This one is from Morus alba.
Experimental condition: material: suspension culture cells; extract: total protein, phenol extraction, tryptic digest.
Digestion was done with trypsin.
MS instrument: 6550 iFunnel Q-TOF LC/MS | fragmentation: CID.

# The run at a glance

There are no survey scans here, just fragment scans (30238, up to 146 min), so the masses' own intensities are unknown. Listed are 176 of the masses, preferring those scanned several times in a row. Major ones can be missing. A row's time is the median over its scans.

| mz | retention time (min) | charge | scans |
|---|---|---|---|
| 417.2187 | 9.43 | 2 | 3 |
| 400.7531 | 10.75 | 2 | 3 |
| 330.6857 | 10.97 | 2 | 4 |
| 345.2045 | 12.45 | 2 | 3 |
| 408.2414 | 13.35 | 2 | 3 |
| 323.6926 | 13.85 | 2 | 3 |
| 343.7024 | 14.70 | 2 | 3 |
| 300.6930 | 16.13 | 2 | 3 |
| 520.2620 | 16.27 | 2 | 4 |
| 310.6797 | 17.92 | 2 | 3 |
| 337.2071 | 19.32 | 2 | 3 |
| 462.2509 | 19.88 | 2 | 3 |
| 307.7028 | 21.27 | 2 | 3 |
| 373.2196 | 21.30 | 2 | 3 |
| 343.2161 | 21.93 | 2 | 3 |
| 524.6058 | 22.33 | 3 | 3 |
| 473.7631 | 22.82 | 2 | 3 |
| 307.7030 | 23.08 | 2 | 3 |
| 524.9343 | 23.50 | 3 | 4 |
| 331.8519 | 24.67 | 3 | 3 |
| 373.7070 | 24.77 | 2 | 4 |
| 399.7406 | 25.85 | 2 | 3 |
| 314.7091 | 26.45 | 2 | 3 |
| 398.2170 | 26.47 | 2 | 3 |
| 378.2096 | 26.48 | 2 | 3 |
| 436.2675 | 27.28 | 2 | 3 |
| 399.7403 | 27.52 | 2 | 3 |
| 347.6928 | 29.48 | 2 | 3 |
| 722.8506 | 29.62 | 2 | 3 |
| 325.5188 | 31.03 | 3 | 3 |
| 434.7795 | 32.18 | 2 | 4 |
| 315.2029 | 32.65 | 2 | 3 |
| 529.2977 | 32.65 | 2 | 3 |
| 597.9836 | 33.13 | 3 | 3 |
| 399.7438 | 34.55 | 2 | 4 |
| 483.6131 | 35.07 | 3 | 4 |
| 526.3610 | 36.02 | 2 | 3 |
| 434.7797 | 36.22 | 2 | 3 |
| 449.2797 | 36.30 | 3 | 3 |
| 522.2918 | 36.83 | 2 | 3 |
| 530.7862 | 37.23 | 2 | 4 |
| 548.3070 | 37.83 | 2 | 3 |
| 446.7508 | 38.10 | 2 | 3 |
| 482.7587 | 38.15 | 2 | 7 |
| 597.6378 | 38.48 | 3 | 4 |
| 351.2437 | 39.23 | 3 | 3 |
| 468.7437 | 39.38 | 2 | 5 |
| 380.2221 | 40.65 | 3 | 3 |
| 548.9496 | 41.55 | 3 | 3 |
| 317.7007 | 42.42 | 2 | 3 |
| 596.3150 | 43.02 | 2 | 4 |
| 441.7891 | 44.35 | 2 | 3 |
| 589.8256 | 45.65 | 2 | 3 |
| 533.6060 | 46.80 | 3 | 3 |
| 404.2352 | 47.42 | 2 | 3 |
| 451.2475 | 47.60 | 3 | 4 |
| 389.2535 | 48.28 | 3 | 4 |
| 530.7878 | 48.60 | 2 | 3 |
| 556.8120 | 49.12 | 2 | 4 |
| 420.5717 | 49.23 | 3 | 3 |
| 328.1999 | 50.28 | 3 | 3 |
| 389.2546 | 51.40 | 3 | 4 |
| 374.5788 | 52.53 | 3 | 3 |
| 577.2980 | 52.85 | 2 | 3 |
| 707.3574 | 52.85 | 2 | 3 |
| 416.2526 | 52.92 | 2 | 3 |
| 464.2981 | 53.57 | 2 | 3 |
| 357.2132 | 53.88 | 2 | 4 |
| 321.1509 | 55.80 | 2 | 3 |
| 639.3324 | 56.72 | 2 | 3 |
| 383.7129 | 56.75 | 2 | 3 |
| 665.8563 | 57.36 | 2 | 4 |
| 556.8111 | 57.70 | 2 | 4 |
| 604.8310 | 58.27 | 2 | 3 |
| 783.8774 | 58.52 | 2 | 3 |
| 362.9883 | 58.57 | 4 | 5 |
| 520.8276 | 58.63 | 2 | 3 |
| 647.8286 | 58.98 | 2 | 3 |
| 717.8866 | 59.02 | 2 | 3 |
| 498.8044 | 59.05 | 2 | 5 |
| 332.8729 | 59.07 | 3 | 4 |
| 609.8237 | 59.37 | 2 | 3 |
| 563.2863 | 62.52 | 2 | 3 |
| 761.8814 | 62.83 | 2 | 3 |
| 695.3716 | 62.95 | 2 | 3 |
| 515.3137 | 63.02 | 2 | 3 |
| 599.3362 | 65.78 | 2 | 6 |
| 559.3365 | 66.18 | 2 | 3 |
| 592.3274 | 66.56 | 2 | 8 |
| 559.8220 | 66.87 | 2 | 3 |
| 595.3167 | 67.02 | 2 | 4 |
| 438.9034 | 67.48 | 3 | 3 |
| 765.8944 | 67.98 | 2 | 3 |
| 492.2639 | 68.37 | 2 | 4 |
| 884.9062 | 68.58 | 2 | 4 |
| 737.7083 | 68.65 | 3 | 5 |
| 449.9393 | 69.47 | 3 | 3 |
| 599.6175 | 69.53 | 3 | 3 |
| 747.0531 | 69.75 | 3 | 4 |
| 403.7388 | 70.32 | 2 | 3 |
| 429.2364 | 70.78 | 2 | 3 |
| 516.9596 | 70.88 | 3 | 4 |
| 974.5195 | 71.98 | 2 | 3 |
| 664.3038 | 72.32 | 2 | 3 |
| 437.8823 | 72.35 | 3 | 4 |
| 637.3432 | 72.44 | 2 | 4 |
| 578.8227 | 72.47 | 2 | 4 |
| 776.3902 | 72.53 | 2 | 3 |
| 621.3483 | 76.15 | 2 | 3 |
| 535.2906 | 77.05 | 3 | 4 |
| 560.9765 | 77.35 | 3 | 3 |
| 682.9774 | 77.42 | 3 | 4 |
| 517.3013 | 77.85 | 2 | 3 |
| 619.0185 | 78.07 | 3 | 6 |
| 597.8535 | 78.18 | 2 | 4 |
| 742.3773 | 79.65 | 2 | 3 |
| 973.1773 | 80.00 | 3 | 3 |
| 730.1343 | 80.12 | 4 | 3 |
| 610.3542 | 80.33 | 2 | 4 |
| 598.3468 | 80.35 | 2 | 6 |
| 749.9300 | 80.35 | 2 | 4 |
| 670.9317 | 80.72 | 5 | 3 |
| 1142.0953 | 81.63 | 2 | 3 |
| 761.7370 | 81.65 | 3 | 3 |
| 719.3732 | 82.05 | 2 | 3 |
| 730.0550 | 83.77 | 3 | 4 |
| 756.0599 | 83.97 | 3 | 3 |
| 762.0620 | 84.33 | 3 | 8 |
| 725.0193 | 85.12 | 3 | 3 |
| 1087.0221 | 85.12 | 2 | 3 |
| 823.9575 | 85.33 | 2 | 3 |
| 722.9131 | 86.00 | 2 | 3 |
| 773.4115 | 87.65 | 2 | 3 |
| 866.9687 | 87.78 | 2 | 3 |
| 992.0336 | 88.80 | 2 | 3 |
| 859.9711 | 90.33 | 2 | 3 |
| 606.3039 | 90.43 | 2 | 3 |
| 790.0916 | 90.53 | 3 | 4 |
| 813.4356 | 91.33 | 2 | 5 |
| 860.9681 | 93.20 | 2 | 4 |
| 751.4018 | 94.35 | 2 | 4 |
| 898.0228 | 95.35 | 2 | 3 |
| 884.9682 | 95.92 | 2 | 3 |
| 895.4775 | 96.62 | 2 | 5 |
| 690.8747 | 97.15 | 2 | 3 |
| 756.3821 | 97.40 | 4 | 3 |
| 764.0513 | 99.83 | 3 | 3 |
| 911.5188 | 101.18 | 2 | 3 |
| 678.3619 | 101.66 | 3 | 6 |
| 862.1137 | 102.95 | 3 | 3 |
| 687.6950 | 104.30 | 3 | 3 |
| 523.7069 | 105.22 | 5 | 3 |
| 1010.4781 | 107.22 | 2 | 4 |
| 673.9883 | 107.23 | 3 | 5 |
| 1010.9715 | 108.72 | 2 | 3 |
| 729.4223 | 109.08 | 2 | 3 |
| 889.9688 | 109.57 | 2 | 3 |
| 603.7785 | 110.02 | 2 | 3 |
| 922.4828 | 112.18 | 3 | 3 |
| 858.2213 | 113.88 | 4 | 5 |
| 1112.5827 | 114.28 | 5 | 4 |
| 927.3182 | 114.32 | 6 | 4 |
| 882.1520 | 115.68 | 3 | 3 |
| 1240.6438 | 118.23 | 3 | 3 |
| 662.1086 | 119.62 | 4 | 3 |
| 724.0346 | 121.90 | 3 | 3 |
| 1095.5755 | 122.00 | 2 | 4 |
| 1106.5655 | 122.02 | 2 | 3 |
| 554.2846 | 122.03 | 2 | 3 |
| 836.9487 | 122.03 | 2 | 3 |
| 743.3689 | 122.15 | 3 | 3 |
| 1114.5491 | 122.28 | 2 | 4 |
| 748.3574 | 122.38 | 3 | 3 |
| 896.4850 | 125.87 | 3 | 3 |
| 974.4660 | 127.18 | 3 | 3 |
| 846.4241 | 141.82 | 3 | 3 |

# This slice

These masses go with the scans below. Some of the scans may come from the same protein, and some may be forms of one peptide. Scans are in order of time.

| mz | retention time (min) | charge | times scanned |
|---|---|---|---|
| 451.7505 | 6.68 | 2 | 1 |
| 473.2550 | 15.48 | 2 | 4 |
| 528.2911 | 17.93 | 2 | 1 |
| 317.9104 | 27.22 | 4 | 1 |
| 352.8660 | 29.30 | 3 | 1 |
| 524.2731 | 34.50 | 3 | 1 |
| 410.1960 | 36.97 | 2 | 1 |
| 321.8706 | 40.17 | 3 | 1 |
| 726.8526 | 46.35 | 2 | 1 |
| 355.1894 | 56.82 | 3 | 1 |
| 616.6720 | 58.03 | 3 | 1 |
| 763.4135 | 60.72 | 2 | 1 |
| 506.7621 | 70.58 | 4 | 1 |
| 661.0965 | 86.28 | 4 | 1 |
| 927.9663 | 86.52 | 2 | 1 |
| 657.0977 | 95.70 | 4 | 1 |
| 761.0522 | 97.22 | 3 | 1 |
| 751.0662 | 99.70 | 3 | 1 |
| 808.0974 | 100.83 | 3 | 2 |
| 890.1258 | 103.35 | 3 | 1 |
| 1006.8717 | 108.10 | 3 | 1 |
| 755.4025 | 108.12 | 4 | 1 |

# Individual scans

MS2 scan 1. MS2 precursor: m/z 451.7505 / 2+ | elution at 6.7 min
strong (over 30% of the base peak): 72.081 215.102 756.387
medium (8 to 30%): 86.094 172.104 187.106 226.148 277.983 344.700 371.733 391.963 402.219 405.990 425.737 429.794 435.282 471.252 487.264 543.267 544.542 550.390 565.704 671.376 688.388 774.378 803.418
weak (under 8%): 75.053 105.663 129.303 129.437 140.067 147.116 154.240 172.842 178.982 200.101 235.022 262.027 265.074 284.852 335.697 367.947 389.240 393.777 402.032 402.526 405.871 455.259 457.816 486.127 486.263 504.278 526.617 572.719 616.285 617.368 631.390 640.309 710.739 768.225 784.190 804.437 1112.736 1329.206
Fragment matches:
147.116: y1
504.278: y4
617.368: y5
688.388: y6
344.700: y6(2+)
803.418: y7
402.219: y7(2+)
215.102: b2
756.387: b7
486.263: y4-18
671.376: y6-17
335.697: y6-18(2+)
187.106: a2
471.252: internal LDKN
72.081: immonium V
86.094: immonium L/I
Interpretation: VDALDKNK
Est. probability: 95%
Close rivals: none close
From: Ankyrin repeat domain-containing protein 2 (L484_013768, W9QLS3, Morus notabilis)

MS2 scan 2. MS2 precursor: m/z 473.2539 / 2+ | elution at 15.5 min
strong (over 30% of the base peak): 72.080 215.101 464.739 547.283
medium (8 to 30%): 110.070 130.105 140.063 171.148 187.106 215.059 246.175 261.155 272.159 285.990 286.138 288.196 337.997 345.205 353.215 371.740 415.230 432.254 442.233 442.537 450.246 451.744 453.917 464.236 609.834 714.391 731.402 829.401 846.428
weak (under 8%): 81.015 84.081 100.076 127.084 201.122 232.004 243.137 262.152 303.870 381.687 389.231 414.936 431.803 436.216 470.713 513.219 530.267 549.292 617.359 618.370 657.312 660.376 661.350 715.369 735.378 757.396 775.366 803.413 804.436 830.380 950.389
Relative to scan 1, the neutral mass is about 43.01 Da heavier. The peaks in common include scan 1's b2. Moved by the same mass: that scan's y4 to 547.283, y6 to 731.402, y7 to 846.428.
Fragment matches:
261.155: y2
432.254: y3
547.283: y4
731.402: y6
846.428: y7
215.101: b2
286.138: b3
415.230: y3-17
829.401: y7-17
187.106: a2
464.739: prec-17(2+)
72.080: immonium V
84.081: immonium K-17
Interpretation: VDALDK[Carbamyl]NK
Est. probability: 85%
Close rivals: none close
From: Ankyrin repeat domain-containing protein 2 (L484_013768, W9QLS3, Morus notabilis)

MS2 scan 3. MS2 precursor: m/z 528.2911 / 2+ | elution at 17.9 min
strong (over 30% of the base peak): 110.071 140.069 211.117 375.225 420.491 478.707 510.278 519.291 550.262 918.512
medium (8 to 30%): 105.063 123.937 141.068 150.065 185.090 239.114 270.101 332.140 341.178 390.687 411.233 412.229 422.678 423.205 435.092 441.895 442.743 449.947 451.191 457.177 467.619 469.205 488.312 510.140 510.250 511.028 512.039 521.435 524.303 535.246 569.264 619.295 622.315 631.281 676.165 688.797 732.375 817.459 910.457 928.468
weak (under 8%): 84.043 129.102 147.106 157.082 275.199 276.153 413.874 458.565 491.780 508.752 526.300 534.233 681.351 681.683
Fragment matches:
276.153: y2
375.225: y3
488.312: y4
817.459: y7
918.512: y8
239.114: b2
469.205: b4
681.351: b6
341.178: b6(2+)
129.102: y1-18
451.191: b4-18
550.262: b5-18
211.117: a2
519.291: prec-18(2+)
110.071: immonium H
Interpretation: HTTEVIVEK
Est. probability: 99%
Close rivals: none close
From: Uricase (L484_012597, W9QVV0, Morus notabilis)

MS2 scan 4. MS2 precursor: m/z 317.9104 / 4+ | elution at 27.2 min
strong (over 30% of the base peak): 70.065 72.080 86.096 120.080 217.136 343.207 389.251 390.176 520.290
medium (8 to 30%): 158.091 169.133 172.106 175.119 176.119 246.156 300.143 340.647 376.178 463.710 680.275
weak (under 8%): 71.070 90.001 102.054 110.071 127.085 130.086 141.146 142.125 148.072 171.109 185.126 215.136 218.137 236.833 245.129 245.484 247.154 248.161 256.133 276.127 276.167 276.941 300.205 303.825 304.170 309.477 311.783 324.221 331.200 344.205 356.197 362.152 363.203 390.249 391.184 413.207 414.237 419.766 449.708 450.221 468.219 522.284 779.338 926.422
Fragment matches:
175.119: y1
246.156: y2
343.207: y3
172.106: y3(2+)
680.275: b5
340.647: b5(2+)
779.338: b6
390.176: b6(2+)
926.422: b7
463.710: b7(2+)
309.477: b7(3+)
158.091: y1-17
245.129: internal FP
70.065: immonium P
72.080: immonium V
102.054: immonium E
110.071: immonium H
120.080: immonium F
Interpretation: FEHHEVFPAR
Est. probability: 98%
Close rivals: none close
From: diaminopimelate epimerase (L484_008907, W9REY5, Morus notabilis)

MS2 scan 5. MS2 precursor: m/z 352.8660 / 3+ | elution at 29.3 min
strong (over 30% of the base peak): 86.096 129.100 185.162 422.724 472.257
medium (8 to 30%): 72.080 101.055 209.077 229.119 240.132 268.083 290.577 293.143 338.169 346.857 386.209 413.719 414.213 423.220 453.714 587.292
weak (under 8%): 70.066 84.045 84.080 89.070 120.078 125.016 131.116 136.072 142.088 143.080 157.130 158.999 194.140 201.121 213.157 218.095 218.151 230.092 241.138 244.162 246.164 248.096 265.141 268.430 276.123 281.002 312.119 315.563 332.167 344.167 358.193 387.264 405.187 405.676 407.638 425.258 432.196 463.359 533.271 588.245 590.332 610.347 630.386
Fragment matches:
587.292: y4
358.193: y5(2+)
422.724: y6(2+)
472.257: y7(2+)
213.157: b2
413.719: y6-18(2+)
414.213: y6-17(2+)
185.162: a2
346.857: prec-18(3+)
201.121: internal VE-28
229.119: internal VE
70.066: immonium P
72.080: immonium V
84.045: immonium E-18
84.080: immonium K-17
86.096: immonium L/I
Interpretation: IVEKPWER
Est. probability: 80%
Close rivals: none close
From: Uricase (L484_012597, W9QVV0, Morus notabilis), if the peptide is right

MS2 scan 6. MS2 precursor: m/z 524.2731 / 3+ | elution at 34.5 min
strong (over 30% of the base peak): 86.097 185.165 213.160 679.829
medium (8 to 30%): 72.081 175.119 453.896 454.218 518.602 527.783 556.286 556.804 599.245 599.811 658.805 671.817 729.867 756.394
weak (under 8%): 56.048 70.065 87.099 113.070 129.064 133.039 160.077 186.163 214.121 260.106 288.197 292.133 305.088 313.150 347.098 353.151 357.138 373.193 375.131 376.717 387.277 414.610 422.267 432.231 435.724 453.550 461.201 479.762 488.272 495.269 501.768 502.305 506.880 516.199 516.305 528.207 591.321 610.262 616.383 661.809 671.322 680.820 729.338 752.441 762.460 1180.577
Fragment matches:
175.119: y1
387.277: y3
516.305: y4
752.441: y6
527.783: y9(2+)
556.286: y10(2+)
599.811: y11(2+)
679.829: y12(2+)
213.160: b2
373.193: b3
671.322: y12-17(2+)
185.165: a2
518.602: prec-17(3+)
260.106: internal VC[Carbamidomethyl]
72.081: immonium V
86.097: immonium L/I
87.099: immonium L/I iso1
Interpretation: LVC[Carbamidomethyl]SGSTNHVEVIR
Est. probability: 99%
Close rivals: none close
From: peptide-methionine (S)-S-oxide reductase (L484_018939, W9RJD5, Morus notabilis)

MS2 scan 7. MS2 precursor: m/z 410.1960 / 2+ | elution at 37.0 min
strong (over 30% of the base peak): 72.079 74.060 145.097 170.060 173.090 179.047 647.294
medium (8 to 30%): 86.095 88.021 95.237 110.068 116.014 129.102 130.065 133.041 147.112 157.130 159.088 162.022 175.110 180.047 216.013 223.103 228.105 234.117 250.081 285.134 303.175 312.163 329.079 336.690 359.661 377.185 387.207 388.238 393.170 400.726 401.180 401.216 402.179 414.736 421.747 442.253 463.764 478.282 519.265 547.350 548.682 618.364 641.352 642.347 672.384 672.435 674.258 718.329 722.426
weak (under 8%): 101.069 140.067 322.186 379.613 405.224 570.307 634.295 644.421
Fragment matches:
179.047: y1
250.081: y2
647.294: y5
718.329: y6
359.661: y6(2+)
173.090: b2
570.307: b5
405.224: b4-18
312.163: b6-18(2+)
74.060: a1
145.097: a2
401.180: prec-18(2+)
322.186: internal ALH
86.095: immonium L/I
110.068: immonium H
133.041: immonium C(cam)
Interpretation: TALHFAC[Carbamidomethyl]
Est. probability: 85%
Close rivals: none close
From: Ankyrin repeat domain-containing protein 2 (L484_013768, W9QLS3, Morus notabilis)

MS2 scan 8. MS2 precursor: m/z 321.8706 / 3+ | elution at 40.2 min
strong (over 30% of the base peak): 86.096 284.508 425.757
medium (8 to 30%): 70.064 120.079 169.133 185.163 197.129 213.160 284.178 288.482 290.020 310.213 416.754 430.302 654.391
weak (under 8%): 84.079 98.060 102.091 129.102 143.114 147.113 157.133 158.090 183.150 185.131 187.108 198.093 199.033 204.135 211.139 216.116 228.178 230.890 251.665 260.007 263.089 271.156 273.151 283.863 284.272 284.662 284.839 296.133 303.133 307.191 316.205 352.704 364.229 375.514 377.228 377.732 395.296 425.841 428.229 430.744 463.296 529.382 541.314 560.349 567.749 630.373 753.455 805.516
Fragment matches:
147.113: y1
204.135: y2
428.229: y4
541.314: y5
271.156: y5(2+)
654.391: y6
753.455: y7
377.228: y7(2+)
425.757: y8(2+)
284.178: y8(3+)
310.213: b3
129.102: y1-18
187.108: y2-17
273.151: y3-18
416.754: y8-18(2+)
183.150: a2
169.133: internal PV-28
185.163: internal VL-28
197.129: internal PV
213.160: internal VL
70.064: immonium P
84.079: immonium K-17
86.096: immonium L/I
Interpretation: IPVLLHSGK
Est. probability: 99%
Close rivals: none close
From: Glutathione S-transferase (L484_021055, W9RBX4, Morus notabilis)

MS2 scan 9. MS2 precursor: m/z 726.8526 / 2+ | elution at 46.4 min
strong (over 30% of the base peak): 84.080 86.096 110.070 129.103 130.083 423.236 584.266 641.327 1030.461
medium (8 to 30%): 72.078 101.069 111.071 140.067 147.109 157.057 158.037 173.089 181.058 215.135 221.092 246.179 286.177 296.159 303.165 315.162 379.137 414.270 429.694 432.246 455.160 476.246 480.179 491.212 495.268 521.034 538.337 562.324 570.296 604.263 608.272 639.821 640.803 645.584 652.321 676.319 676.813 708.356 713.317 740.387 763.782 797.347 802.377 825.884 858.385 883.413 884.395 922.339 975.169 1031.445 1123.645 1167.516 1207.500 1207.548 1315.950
Relative to scan 7, this peptide measures about 633.31 Da heavier. Recurring here: scan 7's b2 and b5. Moved by the same mass, divided by the ion's charge: scan 7's y2 to 883.413 (y8 here), y6(2+) to 676.319 (y12(2+) here).
Fragment matches:
246.179: y2
432.246: y4
652.321: y6
883.413: y8
1030.461: y9
1167.516: y10
584.266: y10(2+)
640.803: y11(2+)
676.319: y12(2+)
173.089: b2
286.177: b3
423.236: b4
570.296: b5
641.327: b6
858.385: b8
429.694: b8(2+)
1207.500: b11
604.263: b11(2+)
130.083: y1-17
221.092: internal GY
72.078: immonium V
84.080: immonium K-17
86.096: immonium L/I
110.070: immonium H
Interpretation: TALHFAC[Carbamidomethyl]GYGEVK
Est. probability: 99%
Close rivals: none close
From: Ankyrin repeat domain-containing protein 2 (L484_013768, W9QLS3, Morus notabilis)

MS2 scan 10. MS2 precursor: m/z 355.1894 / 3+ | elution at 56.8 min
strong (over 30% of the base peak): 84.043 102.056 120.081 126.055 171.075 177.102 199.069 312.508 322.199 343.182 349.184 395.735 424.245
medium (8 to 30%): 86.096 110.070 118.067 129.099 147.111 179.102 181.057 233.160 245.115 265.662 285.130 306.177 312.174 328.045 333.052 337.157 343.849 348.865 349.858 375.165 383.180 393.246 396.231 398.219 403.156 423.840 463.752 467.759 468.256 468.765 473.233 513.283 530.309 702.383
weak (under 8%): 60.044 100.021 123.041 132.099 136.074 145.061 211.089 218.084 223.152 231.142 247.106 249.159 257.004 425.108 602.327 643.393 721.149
Fragment matches:
147.111: y1
393.246: y3
530.309: y4
265.662: y4(2+)
643.393: y5
322.199: y5(2+)
395.735: y6(2+)
424.245: y7(2+)
467.759: y8(2+)
312.174: y8(3+)
513.283: y4-17
199.069: b2-18
403.156: b4-18
102.056: a1
349.184: prec-18(3+)
145.061: internal SG
398.219: internal FLH
60.044: immonium S
84.043: immonium E-18
86.096: immonium L/I
110.070: immonium H
120.081: immonium F
Interpretation: ESGFLHFVK
Est. probability: 99%
Close rivals: none close
From: diaminopimelate epimerase (L484_008907, W9REY5, Morus notabilis)

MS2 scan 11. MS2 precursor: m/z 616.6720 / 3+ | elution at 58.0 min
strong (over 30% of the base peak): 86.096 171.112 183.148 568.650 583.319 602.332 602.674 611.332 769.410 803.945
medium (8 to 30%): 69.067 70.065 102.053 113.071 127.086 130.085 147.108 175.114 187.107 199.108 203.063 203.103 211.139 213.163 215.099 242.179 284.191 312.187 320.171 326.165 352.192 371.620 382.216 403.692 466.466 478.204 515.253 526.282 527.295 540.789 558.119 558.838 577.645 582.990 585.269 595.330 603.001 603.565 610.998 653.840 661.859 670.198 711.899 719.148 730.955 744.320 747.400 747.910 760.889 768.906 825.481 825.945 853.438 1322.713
Fragment matches:
853.438: y7
540.789: y9(2+)
1322.713: y11
661.859: y11(2+)
768.906: y13(2+)
199.108: b2
312.187: b3
526.282: b5
130.085: y1-17
171.112: a2
284.191: a3
610.998: prec-17(3+)
70.065: immonium P
86.096: immonium L/I
611.332: prec-17(3+) iso1
769.410: y13(2+) iso1
Interpretation: TPIDVAK[Carbamyl]LNNQHDVLK
Est. probability: 40%
Close rivals: none close
From: Ankyrin repeat domain-containing protein 2 (L484_013768, W9QLS3, Morus notabilis), if the peptide is right

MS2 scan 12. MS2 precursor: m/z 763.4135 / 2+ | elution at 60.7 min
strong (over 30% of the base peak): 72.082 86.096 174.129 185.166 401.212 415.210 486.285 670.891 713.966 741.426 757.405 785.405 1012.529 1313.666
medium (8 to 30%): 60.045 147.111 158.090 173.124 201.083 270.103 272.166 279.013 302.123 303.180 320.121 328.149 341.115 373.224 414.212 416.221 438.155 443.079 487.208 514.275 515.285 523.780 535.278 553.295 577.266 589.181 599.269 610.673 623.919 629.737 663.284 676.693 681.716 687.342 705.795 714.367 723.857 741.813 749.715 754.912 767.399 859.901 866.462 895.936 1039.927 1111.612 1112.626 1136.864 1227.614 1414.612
Fragment matches:
741.426: y6
1111.612: y10
1313.666: y12
785.405: b8
553.295: b6-18
767.399: b8-18
185.166: a2
757.405: a8
60.045: immonium S
72.082: immonium V
86.096: immonium L/I
Interpretation: VLSDVGDVPVQEIR
Est. probability: 40%
Close rivals: none close

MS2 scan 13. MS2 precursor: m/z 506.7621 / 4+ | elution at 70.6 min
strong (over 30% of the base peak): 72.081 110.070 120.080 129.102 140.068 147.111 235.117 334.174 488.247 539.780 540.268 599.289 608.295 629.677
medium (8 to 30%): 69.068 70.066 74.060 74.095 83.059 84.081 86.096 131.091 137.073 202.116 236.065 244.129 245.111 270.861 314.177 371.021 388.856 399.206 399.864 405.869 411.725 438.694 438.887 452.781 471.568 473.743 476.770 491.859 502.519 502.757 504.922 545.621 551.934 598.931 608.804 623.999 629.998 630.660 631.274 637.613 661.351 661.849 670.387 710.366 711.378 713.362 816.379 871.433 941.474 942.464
Fragment matches:
147.111: y1
74.060: y1(2+)
710.366: y6
661.351: y11(2+)
235.117: b2
539.780: b9(2+)
608.295: b10(2+)
405.869: b10(3+)
438.887: b11(3+)
129.102: y1-18
244.129: y2-18
245.111: y2-17
473.743: b8-17(2+)
599.289: b10-18(2+)
334.174: internal VFS
713.362: internal PNRPTF
70.066: immonium P
72.081: immonium V
84.081: immonium K-17
86.096: immonium L/I
110.070: immonium H
120.080: immonium F
661.849: y11(2+) iso1
Interpretation: HPNRPTFLDHVFSITDK
Est. probability: 85%
Close rivals: none close
From: acetyl-CoA carboxytransferase (L484_023614, W9RPK5, Morus notabilis)

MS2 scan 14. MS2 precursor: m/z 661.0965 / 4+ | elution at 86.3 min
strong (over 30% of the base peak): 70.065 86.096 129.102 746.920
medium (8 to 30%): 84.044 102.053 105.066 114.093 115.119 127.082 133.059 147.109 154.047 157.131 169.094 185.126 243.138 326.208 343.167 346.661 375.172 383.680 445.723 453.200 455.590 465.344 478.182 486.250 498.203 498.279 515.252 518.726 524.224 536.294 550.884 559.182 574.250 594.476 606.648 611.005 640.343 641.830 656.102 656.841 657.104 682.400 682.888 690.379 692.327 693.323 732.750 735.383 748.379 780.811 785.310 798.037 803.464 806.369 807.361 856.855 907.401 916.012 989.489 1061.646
Fragment matches:
453.200: y3
524.224: y4
692.327: y6
346.661: y6(2+)
375.172: y7(2+)
806.369: y8
907.401: y9
518.726: y10(2+)
486.250: b4
682.400: b12(2+)
746.920: b13(2+)
498.279: b13(3+)
803.464: b14(2+)
656.841: prec-17(4+)
70.065: immonium P
84.044: immonium E-18
86.096: immonium L/I
Interpretation: IKEDPSLKPILEEIETGGPAAMM[Oxidation]R
Est. probability: 55%
Close rivals: IKEDPSLKPILEEIETGGPAAM[Oxidation]MR - 35%
From: Ankyrin repeat domain-containing protein 2 (L484_013768, W9QLS3, Morus notabilis)

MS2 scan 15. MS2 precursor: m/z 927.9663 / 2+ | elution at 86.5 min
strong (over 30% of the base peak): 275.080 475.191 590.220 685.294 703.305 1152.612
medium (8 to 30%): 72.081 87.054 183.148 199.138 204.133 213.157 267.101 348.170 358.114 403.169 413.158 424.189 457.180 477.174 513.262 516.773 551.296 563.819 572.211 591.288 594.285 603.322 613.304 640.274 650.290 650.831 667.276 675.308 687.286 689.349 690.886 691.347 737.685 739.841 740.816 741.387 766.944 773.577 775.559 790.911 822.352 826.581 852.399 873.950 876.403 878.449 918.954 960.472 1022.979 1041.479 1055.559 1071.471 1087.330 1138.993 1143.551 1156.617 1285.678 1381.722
Fragment matches:
603.322: y4
1055.559: y9
1152.612: y10
275.080: b2
475.191: b4
590.220: b5
703.305: b6
358.114: b3-18
457.180: b4-18
572.211: b5-18
685.294: b6-18
87.054: a1
675.308: a6
918.954: prec-18(2+)
72.081: immonium V
Interpretation: NC[Carbamidomethyl]TVDLPGGPLQIEWR
Est. probability: 90%
Close rivals: none close
From: diaminopimelate epimerase (L484_008907, W9REY5, Morus notabilis)

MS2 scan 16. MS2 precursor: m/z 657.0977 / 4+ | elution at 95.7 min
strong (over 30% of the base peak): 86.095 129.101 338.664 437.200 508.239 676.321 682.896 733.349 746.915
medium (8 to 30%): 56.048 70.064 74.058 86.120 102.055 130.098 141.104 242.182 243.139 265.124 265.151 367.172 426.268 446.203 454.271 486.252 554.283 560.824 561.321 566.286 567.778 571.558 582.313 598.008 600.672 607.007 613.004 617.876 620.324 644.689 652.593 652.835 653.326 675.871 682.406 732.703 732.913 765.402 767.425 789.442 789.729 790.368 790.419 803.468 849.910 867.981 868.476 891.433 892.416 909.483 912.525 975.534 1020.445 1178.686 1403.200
Fragment matches:
437.200: y3
508.239: y4
676.321: y6
338.664: y6(2+)
733.349: y7
367.172: y7(2+)
790.368: y8
891.433: y9
1020.445: y10
242.182: b2
486.252: b4
561.321: b10(2+)
617.876: b11(2+)
682.406: b12(2+)
746.915: b13(2+)
803.468: b14(2+)
867.981: b15(2+)
975.534: b18(2+)
566.286: b5-17
653.326: b6-17
765.402: b7-18
909.483: b16-18(2+)
652.593: prec-18(4+)
652.835: prec-17(4+)
426.268: internal PSLK
582.313: internal PILEE
70.064: immonium P
86.095: immonium L/I
102.055: immonium E
868.476: b15(2+) iso1
Interpretation: IKEDPSLKPILEEIETGGPAAMMR
Est. probability: 98%
Close rivals: none close
From: Ankyrin repeat domain-containing protein 2 (L484_013768, W9QLS3, Morus notabilis)

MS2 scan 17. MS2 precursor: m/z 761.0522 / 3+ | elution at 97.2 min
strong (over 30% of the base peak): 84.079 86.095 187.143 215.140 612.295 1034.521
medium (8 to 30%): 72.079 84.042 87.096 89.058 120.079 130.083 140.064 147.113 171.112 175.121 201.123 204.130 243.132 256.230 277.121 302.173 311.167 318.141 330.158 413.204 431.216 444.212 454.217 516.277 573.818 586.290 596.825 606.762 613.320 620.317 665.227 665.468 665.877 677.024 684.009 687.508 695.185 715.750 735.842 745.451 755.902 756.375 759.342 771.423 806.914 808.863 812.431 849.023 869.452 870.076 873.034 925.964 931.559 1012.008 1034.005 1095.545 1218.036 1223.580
Fragment matches: no assignments
Interpretation: no peptide assigned

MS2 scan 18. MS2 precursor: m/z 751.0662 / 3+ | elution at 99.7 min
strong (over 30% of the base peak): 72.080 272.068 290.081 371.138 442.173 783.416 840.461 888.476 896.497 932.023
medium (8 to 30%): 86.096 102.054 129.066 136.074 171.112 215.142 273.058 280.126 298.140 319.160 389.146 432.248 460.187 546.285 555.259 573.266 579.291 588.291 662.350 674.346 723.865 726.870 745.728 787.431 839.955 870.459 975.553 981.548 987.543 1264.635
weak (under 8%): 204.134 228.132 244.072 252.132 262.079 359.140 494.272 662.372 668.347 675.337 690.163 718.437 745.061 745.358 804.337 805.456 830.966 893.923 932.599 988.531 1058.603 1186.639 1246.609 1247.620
Fragment matches:
204.134: y2
319.160: y3
432.248: y4
546.285: y5
674.346: y6
787.431: y7
888.476: y8
987.543: y9
494.272: y9(2+)
1058.603: y10
1186.639: y12
662.350: y13(2+)
726.870: y14(2+)
783.416: y15(2+)
839.955: y16(2+)
896.497: y17(2+)
932.023: y18(2+)
981.548: y19(2+)
290.081: b2
389.146: b3
460.187: b4
573.266: b5
1264.635: b12
870.459: y8-18
830.966: y16-18(2+)
272.068: b2-18
371.138: b3-18
442.173: b4-18
555.259: b5-18
668.347: b6-18
588.291: b11-18(2+)
1246.609: b12-18
723.865: b14-18(2+)
102.054: a1
745.061: prec-18(3+)
129.066: internal GA
171.112: internal VA
228.132: internal NL
72.080: immonium V
86.096: immonium L/I
840.461: y16(2+) iso1
1247.620: b12-18 iso1
Interpretation: EC[Carbamidomethyl]VALLLEHGAAVTLQNLDGK
Est. probability: 99%
Close rivals: none close
From: Ankyrin repeat domain-containing protein 2 (L484_013768, W9QLS3, Morus notabilis)

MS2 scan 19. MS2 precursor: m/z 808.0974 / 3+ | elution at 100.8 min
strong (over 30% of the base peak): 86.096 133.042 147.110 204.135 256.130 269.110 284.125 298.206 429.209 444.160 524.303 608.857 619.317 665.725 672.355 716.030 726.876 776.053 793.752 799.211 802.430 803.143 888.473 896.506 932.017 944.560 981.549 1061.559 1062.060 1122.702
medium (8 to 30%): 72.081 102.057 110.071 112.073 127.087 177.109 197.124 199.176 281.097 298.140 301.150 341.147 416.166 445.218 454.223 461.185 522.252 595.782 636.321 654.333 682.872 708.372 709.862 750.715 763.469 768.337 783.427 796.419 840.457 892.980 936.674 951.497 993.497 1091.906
Fragment matches:
147.110: y1
204.135: y2
888.473: y8
726.876: y14(2+)
783.427: y15(2+)
896.506: y17(2+)
932.017: y18(2+)
981.549: y19(2+)
1061.559: y20(2+)
301.150: b2
461.185: b3
284.125: b2-17
444.160: b3-17
709.862: b13-17(2+)
802.430: prec-17(3+)
72.081: immonium V
86.096: immonium L/I
110.071: immonium H
133.042: immonium C(cam)
1062.060: y20(2+) iso1
Interpretation: K[Carbamyl]EC[Carbamidomethyl]VALLLEHGAAVTLQNLDGK
Est. probability: 30%
Close rivals: none close
From: Ankyrin repeat domain-containing protein 2 (L484_013768, W9QLS3, Morus notabilis), if the peptide is right

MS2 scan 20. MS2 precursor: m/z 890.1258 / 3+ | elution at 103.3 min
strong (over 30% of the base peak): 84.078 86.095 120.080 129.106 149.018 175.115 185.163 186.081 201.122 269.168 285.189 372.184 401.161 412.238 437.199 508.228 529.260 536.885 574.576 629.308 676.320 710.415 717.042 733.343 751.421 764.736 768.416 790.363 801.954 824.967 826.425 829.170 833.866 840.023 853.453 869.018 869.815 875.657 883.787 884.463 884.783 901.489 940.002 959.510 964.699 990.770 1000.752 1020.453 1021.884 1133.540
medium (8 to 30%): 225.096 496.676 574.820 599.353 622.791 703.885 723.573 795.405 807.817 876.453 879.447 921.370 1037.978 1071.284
Fragment matches:
175.115: y1
437.199: y3
508.228: y4
676.320: y6
733.343: y7
790.363: y8
1020.453: y10
1133.540: y11
285.189: b2
529.260: b4
826.425: b7
703.885: b12(2+)
768.416: b13(2+)
824.967: b14(2+)
940.002: b16(2+)
622.791: y12-18(2+)
959.510: b17-18(2+)
884.463: prec-17(3+)
86.095: immonium L/I
Interpretation: [Carbamyl]-IKEDPSLKPILEEIETGGPAAMMR
Est. probability: 30%
Close rivals: IK[Carbamyl]EDPSLKPILEEIETGGPAAMMR - 10%
From: Ankyrin repeat domain-containing protein 2 (L484_013768, W9QLS3, Morus notabilis), if the peptide is right

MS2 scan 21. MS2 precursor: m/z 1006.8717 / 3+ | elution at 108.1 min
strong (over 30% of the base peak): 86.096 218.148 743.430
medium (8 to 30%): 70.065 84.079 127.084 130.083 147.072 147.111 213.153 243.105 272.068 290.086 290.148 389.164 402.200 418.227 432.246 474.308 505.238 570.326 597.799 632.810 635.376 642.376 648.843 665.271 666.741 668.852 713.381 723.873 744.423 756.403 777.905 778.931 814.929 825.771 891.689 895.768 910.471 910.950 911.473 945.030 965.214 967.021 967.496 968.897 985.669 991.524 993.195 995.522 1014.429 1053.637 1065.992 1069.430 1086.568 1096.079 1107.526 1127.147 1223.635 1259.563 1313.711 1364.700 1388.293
Fragment matches:
147.111: y1
218.148: y2
432.246: y4
642.376: y6
743.430: y7
1086.568: y10
1313.711: y12
290.086: b2
632.810: b12(2+)
910.471: b17(2+)
967.021: b18(2+)
648.843: y12-17(2+)
272.068: b2-18
723.873: b14-18(2+)
70.065: immonium P
86.096: immonium L/I
Interpretation: EC[Carbamidomethyl]VALLLEHGAAVTLQNLDGK[Carbamyl]TPIDVAK
Est. probability: 40%
Close rivals: none close
From: Ankyrin repeat domain-containing protein 2 (L484_013768, W9QLS3, Morus notabilis), if the peptide is right

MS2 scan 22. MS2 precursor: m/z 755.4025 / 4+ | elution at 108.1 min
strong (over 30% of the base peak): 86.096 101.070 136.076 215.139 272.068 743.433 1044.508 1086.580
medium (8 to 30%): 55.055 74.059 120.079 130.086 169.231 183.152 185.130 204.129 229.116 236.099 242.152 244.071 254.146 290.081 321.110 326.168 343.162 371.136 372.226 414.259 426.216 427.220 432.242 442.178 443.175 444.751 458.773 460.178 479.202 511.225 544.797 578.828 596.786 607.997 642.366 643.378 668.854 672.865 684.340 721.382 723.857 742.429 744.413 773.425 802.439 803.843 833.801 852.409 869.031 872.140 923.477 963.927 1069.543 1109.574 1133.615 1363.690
Fragment matches:
74.059: y1(2+)
432.242: y4
642.366: y6
743.433: y7
372.226: y7(2+)
1086.580: y10
721.382: y13(2+)
290.081: b2
460.178: b4
1363.690: b13
130.086: y1-17
1069.543: y10-17
272.068: b2-18
371.136: b3-18
442.178: b4-18
723.857: b14-18(2+)
1044.508: b20-17(2+)
326.168: internal PID
343.162: internal NLD
86.096: immonium L/I
101.070: immonium Q
Interpretation: EC[Carbamidomethyl]VALLLEHGAAVTLQNLDGK[Carbamyl]TPIDVAK
Est. probability: 35%
Close rivals: none close
From: Ankyrin repeat domain-containing protein 2 (L484_013768, W9QLS3, Morus notabilis), if the peptide is right

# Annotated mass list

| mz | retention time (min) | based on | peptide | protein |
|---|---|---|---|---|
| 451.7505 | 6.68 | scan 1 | VDALDKNK | Ankyrin repeat domain-containing protein 2 (W9QLS3) |
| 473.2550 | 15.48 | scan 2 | VDALDK[Carbamyl]NK | Ankyrin repeat domain-containing protein 2 (W9QLS3) |
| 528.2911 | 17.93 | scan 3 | HTTEVIVEK | Uricase (W9QVV0) |
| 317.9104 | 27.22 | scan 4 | FEHHEVFPAR | diaminopimelate epimerase (W9REY5) |
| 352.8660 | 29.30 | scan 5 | IVEKPWER (uncertain) | Uricase (W9QVV0), if the peptide is right |
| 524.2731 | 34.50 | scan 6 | LVC[Carbamidomethyl]SGSTNHVEVIR | peptide-methionine (S)-S-oxide reductase (W9RJD5) |
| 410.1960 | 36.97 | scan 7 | TALHFAC[Carbamidomethyl] | Ankyrin repeat domain-containing protein 2 (W9QLS3) |
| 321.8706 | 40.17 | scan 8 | IPVLLHSGK | Glutathione S-transferase (W9RBX4) |
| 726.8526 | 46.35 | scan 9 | TALHFAC[Carbamidomethyl]GYGEVK | Ankyrin repeat domain-containing protein 2 (W9QLS3) |
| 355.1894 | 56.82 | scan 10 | ESGFLHFVK | diaminopimelate epimerase (W9REY5) |
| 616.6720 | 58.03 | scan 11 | TPIDVAK[Carbamyl]LNNQHDVLK (only a guess) | Ankyrin repeat domain-containing protein 2 (W9QLS3), if the peptide is right |
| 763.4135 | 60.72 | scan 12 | VLSDVGDVPVQEIR (only a guess) | - |
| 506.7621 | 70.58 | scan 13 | HPNRPTFLDHVFSITDK | acetyl-CoA carboxytransferase (W9RPK5) |
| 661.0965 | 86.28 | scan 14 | IKEDPSLKPILEEIETGGPAAMM[Oxidation]R (site uncertain) | Ankyrin repeat domain-containing protein 2 (W9QLS3) |
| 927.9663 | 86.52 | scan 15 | NC[Carbamidomethyl]TVDLPGGPLQIEWR | diaminopimelate epimerase (W9REY5) |
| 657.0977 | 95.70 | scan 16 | IKEDPSLKPILEEIETGGPAAMMR | Ankyrin repeat domain-containing protein 2 (W9QLS3) |
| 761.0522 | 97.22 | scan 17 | unknown | - |
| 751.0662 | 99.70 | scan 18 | EC[Carbamidomethyl]VALLLEHGAAVTLQNLDGK | Ankyrin repeat domain-containing protein 2 (W9QLS3) |
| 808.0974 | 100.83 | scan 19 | K[Carbamyl]EC[Carbamidomethyl]VALLLEHGAAVTLQNLDGK (only a guess) | Ankyrin repeat domain-containing protein 2 (W9QLS3), if the peptide is right |
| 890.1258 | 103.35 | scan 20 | [Carbamyl]-IKEDPSLKPILEEIETGGPAAMMR (only a guess) | Ankyrin repeat domain-containing protein 2 (W9QLS3), if the peptide is right |
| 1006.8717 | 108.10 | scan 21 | EC[Carbamidomethyl]VALLLEHGAAVTLQNLDGK[Carbamyl]TPIDVAK (only a guess) | Ankyrin repeat domain-containing protein 2 (W9QLS3), if the peptide is right |
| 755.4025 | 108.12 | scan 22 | EC[Carbamidomethyl]VALLLEHGAAVTLQNLDGK[Carbamyl]TPIDVAK (only a guess) | Ankyrin repeat domain-containing protein 2 (W9QLS3), if the peptide is right |

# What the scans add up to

- Scans 1, 2, 7, 9, 14, 16 and 18: 5 peptides of Ankyrin repeat domain-containing protein 2 (L484_013768, W9QLS3, Morus notabilis). These scans cover residues 241-264, 341-353, 365-372 and 386-406 of its 430 residues. Scans 11, 19, 20, 21 and 22 may belong here too.
- Scans 4, 10 and 15: 3 peptides of diaminopimelate epimerase (L484_008907, W9REY5, Morus notabilis). These scans cover residues 71-79, 264-273 and 322-337 of its 359 residues.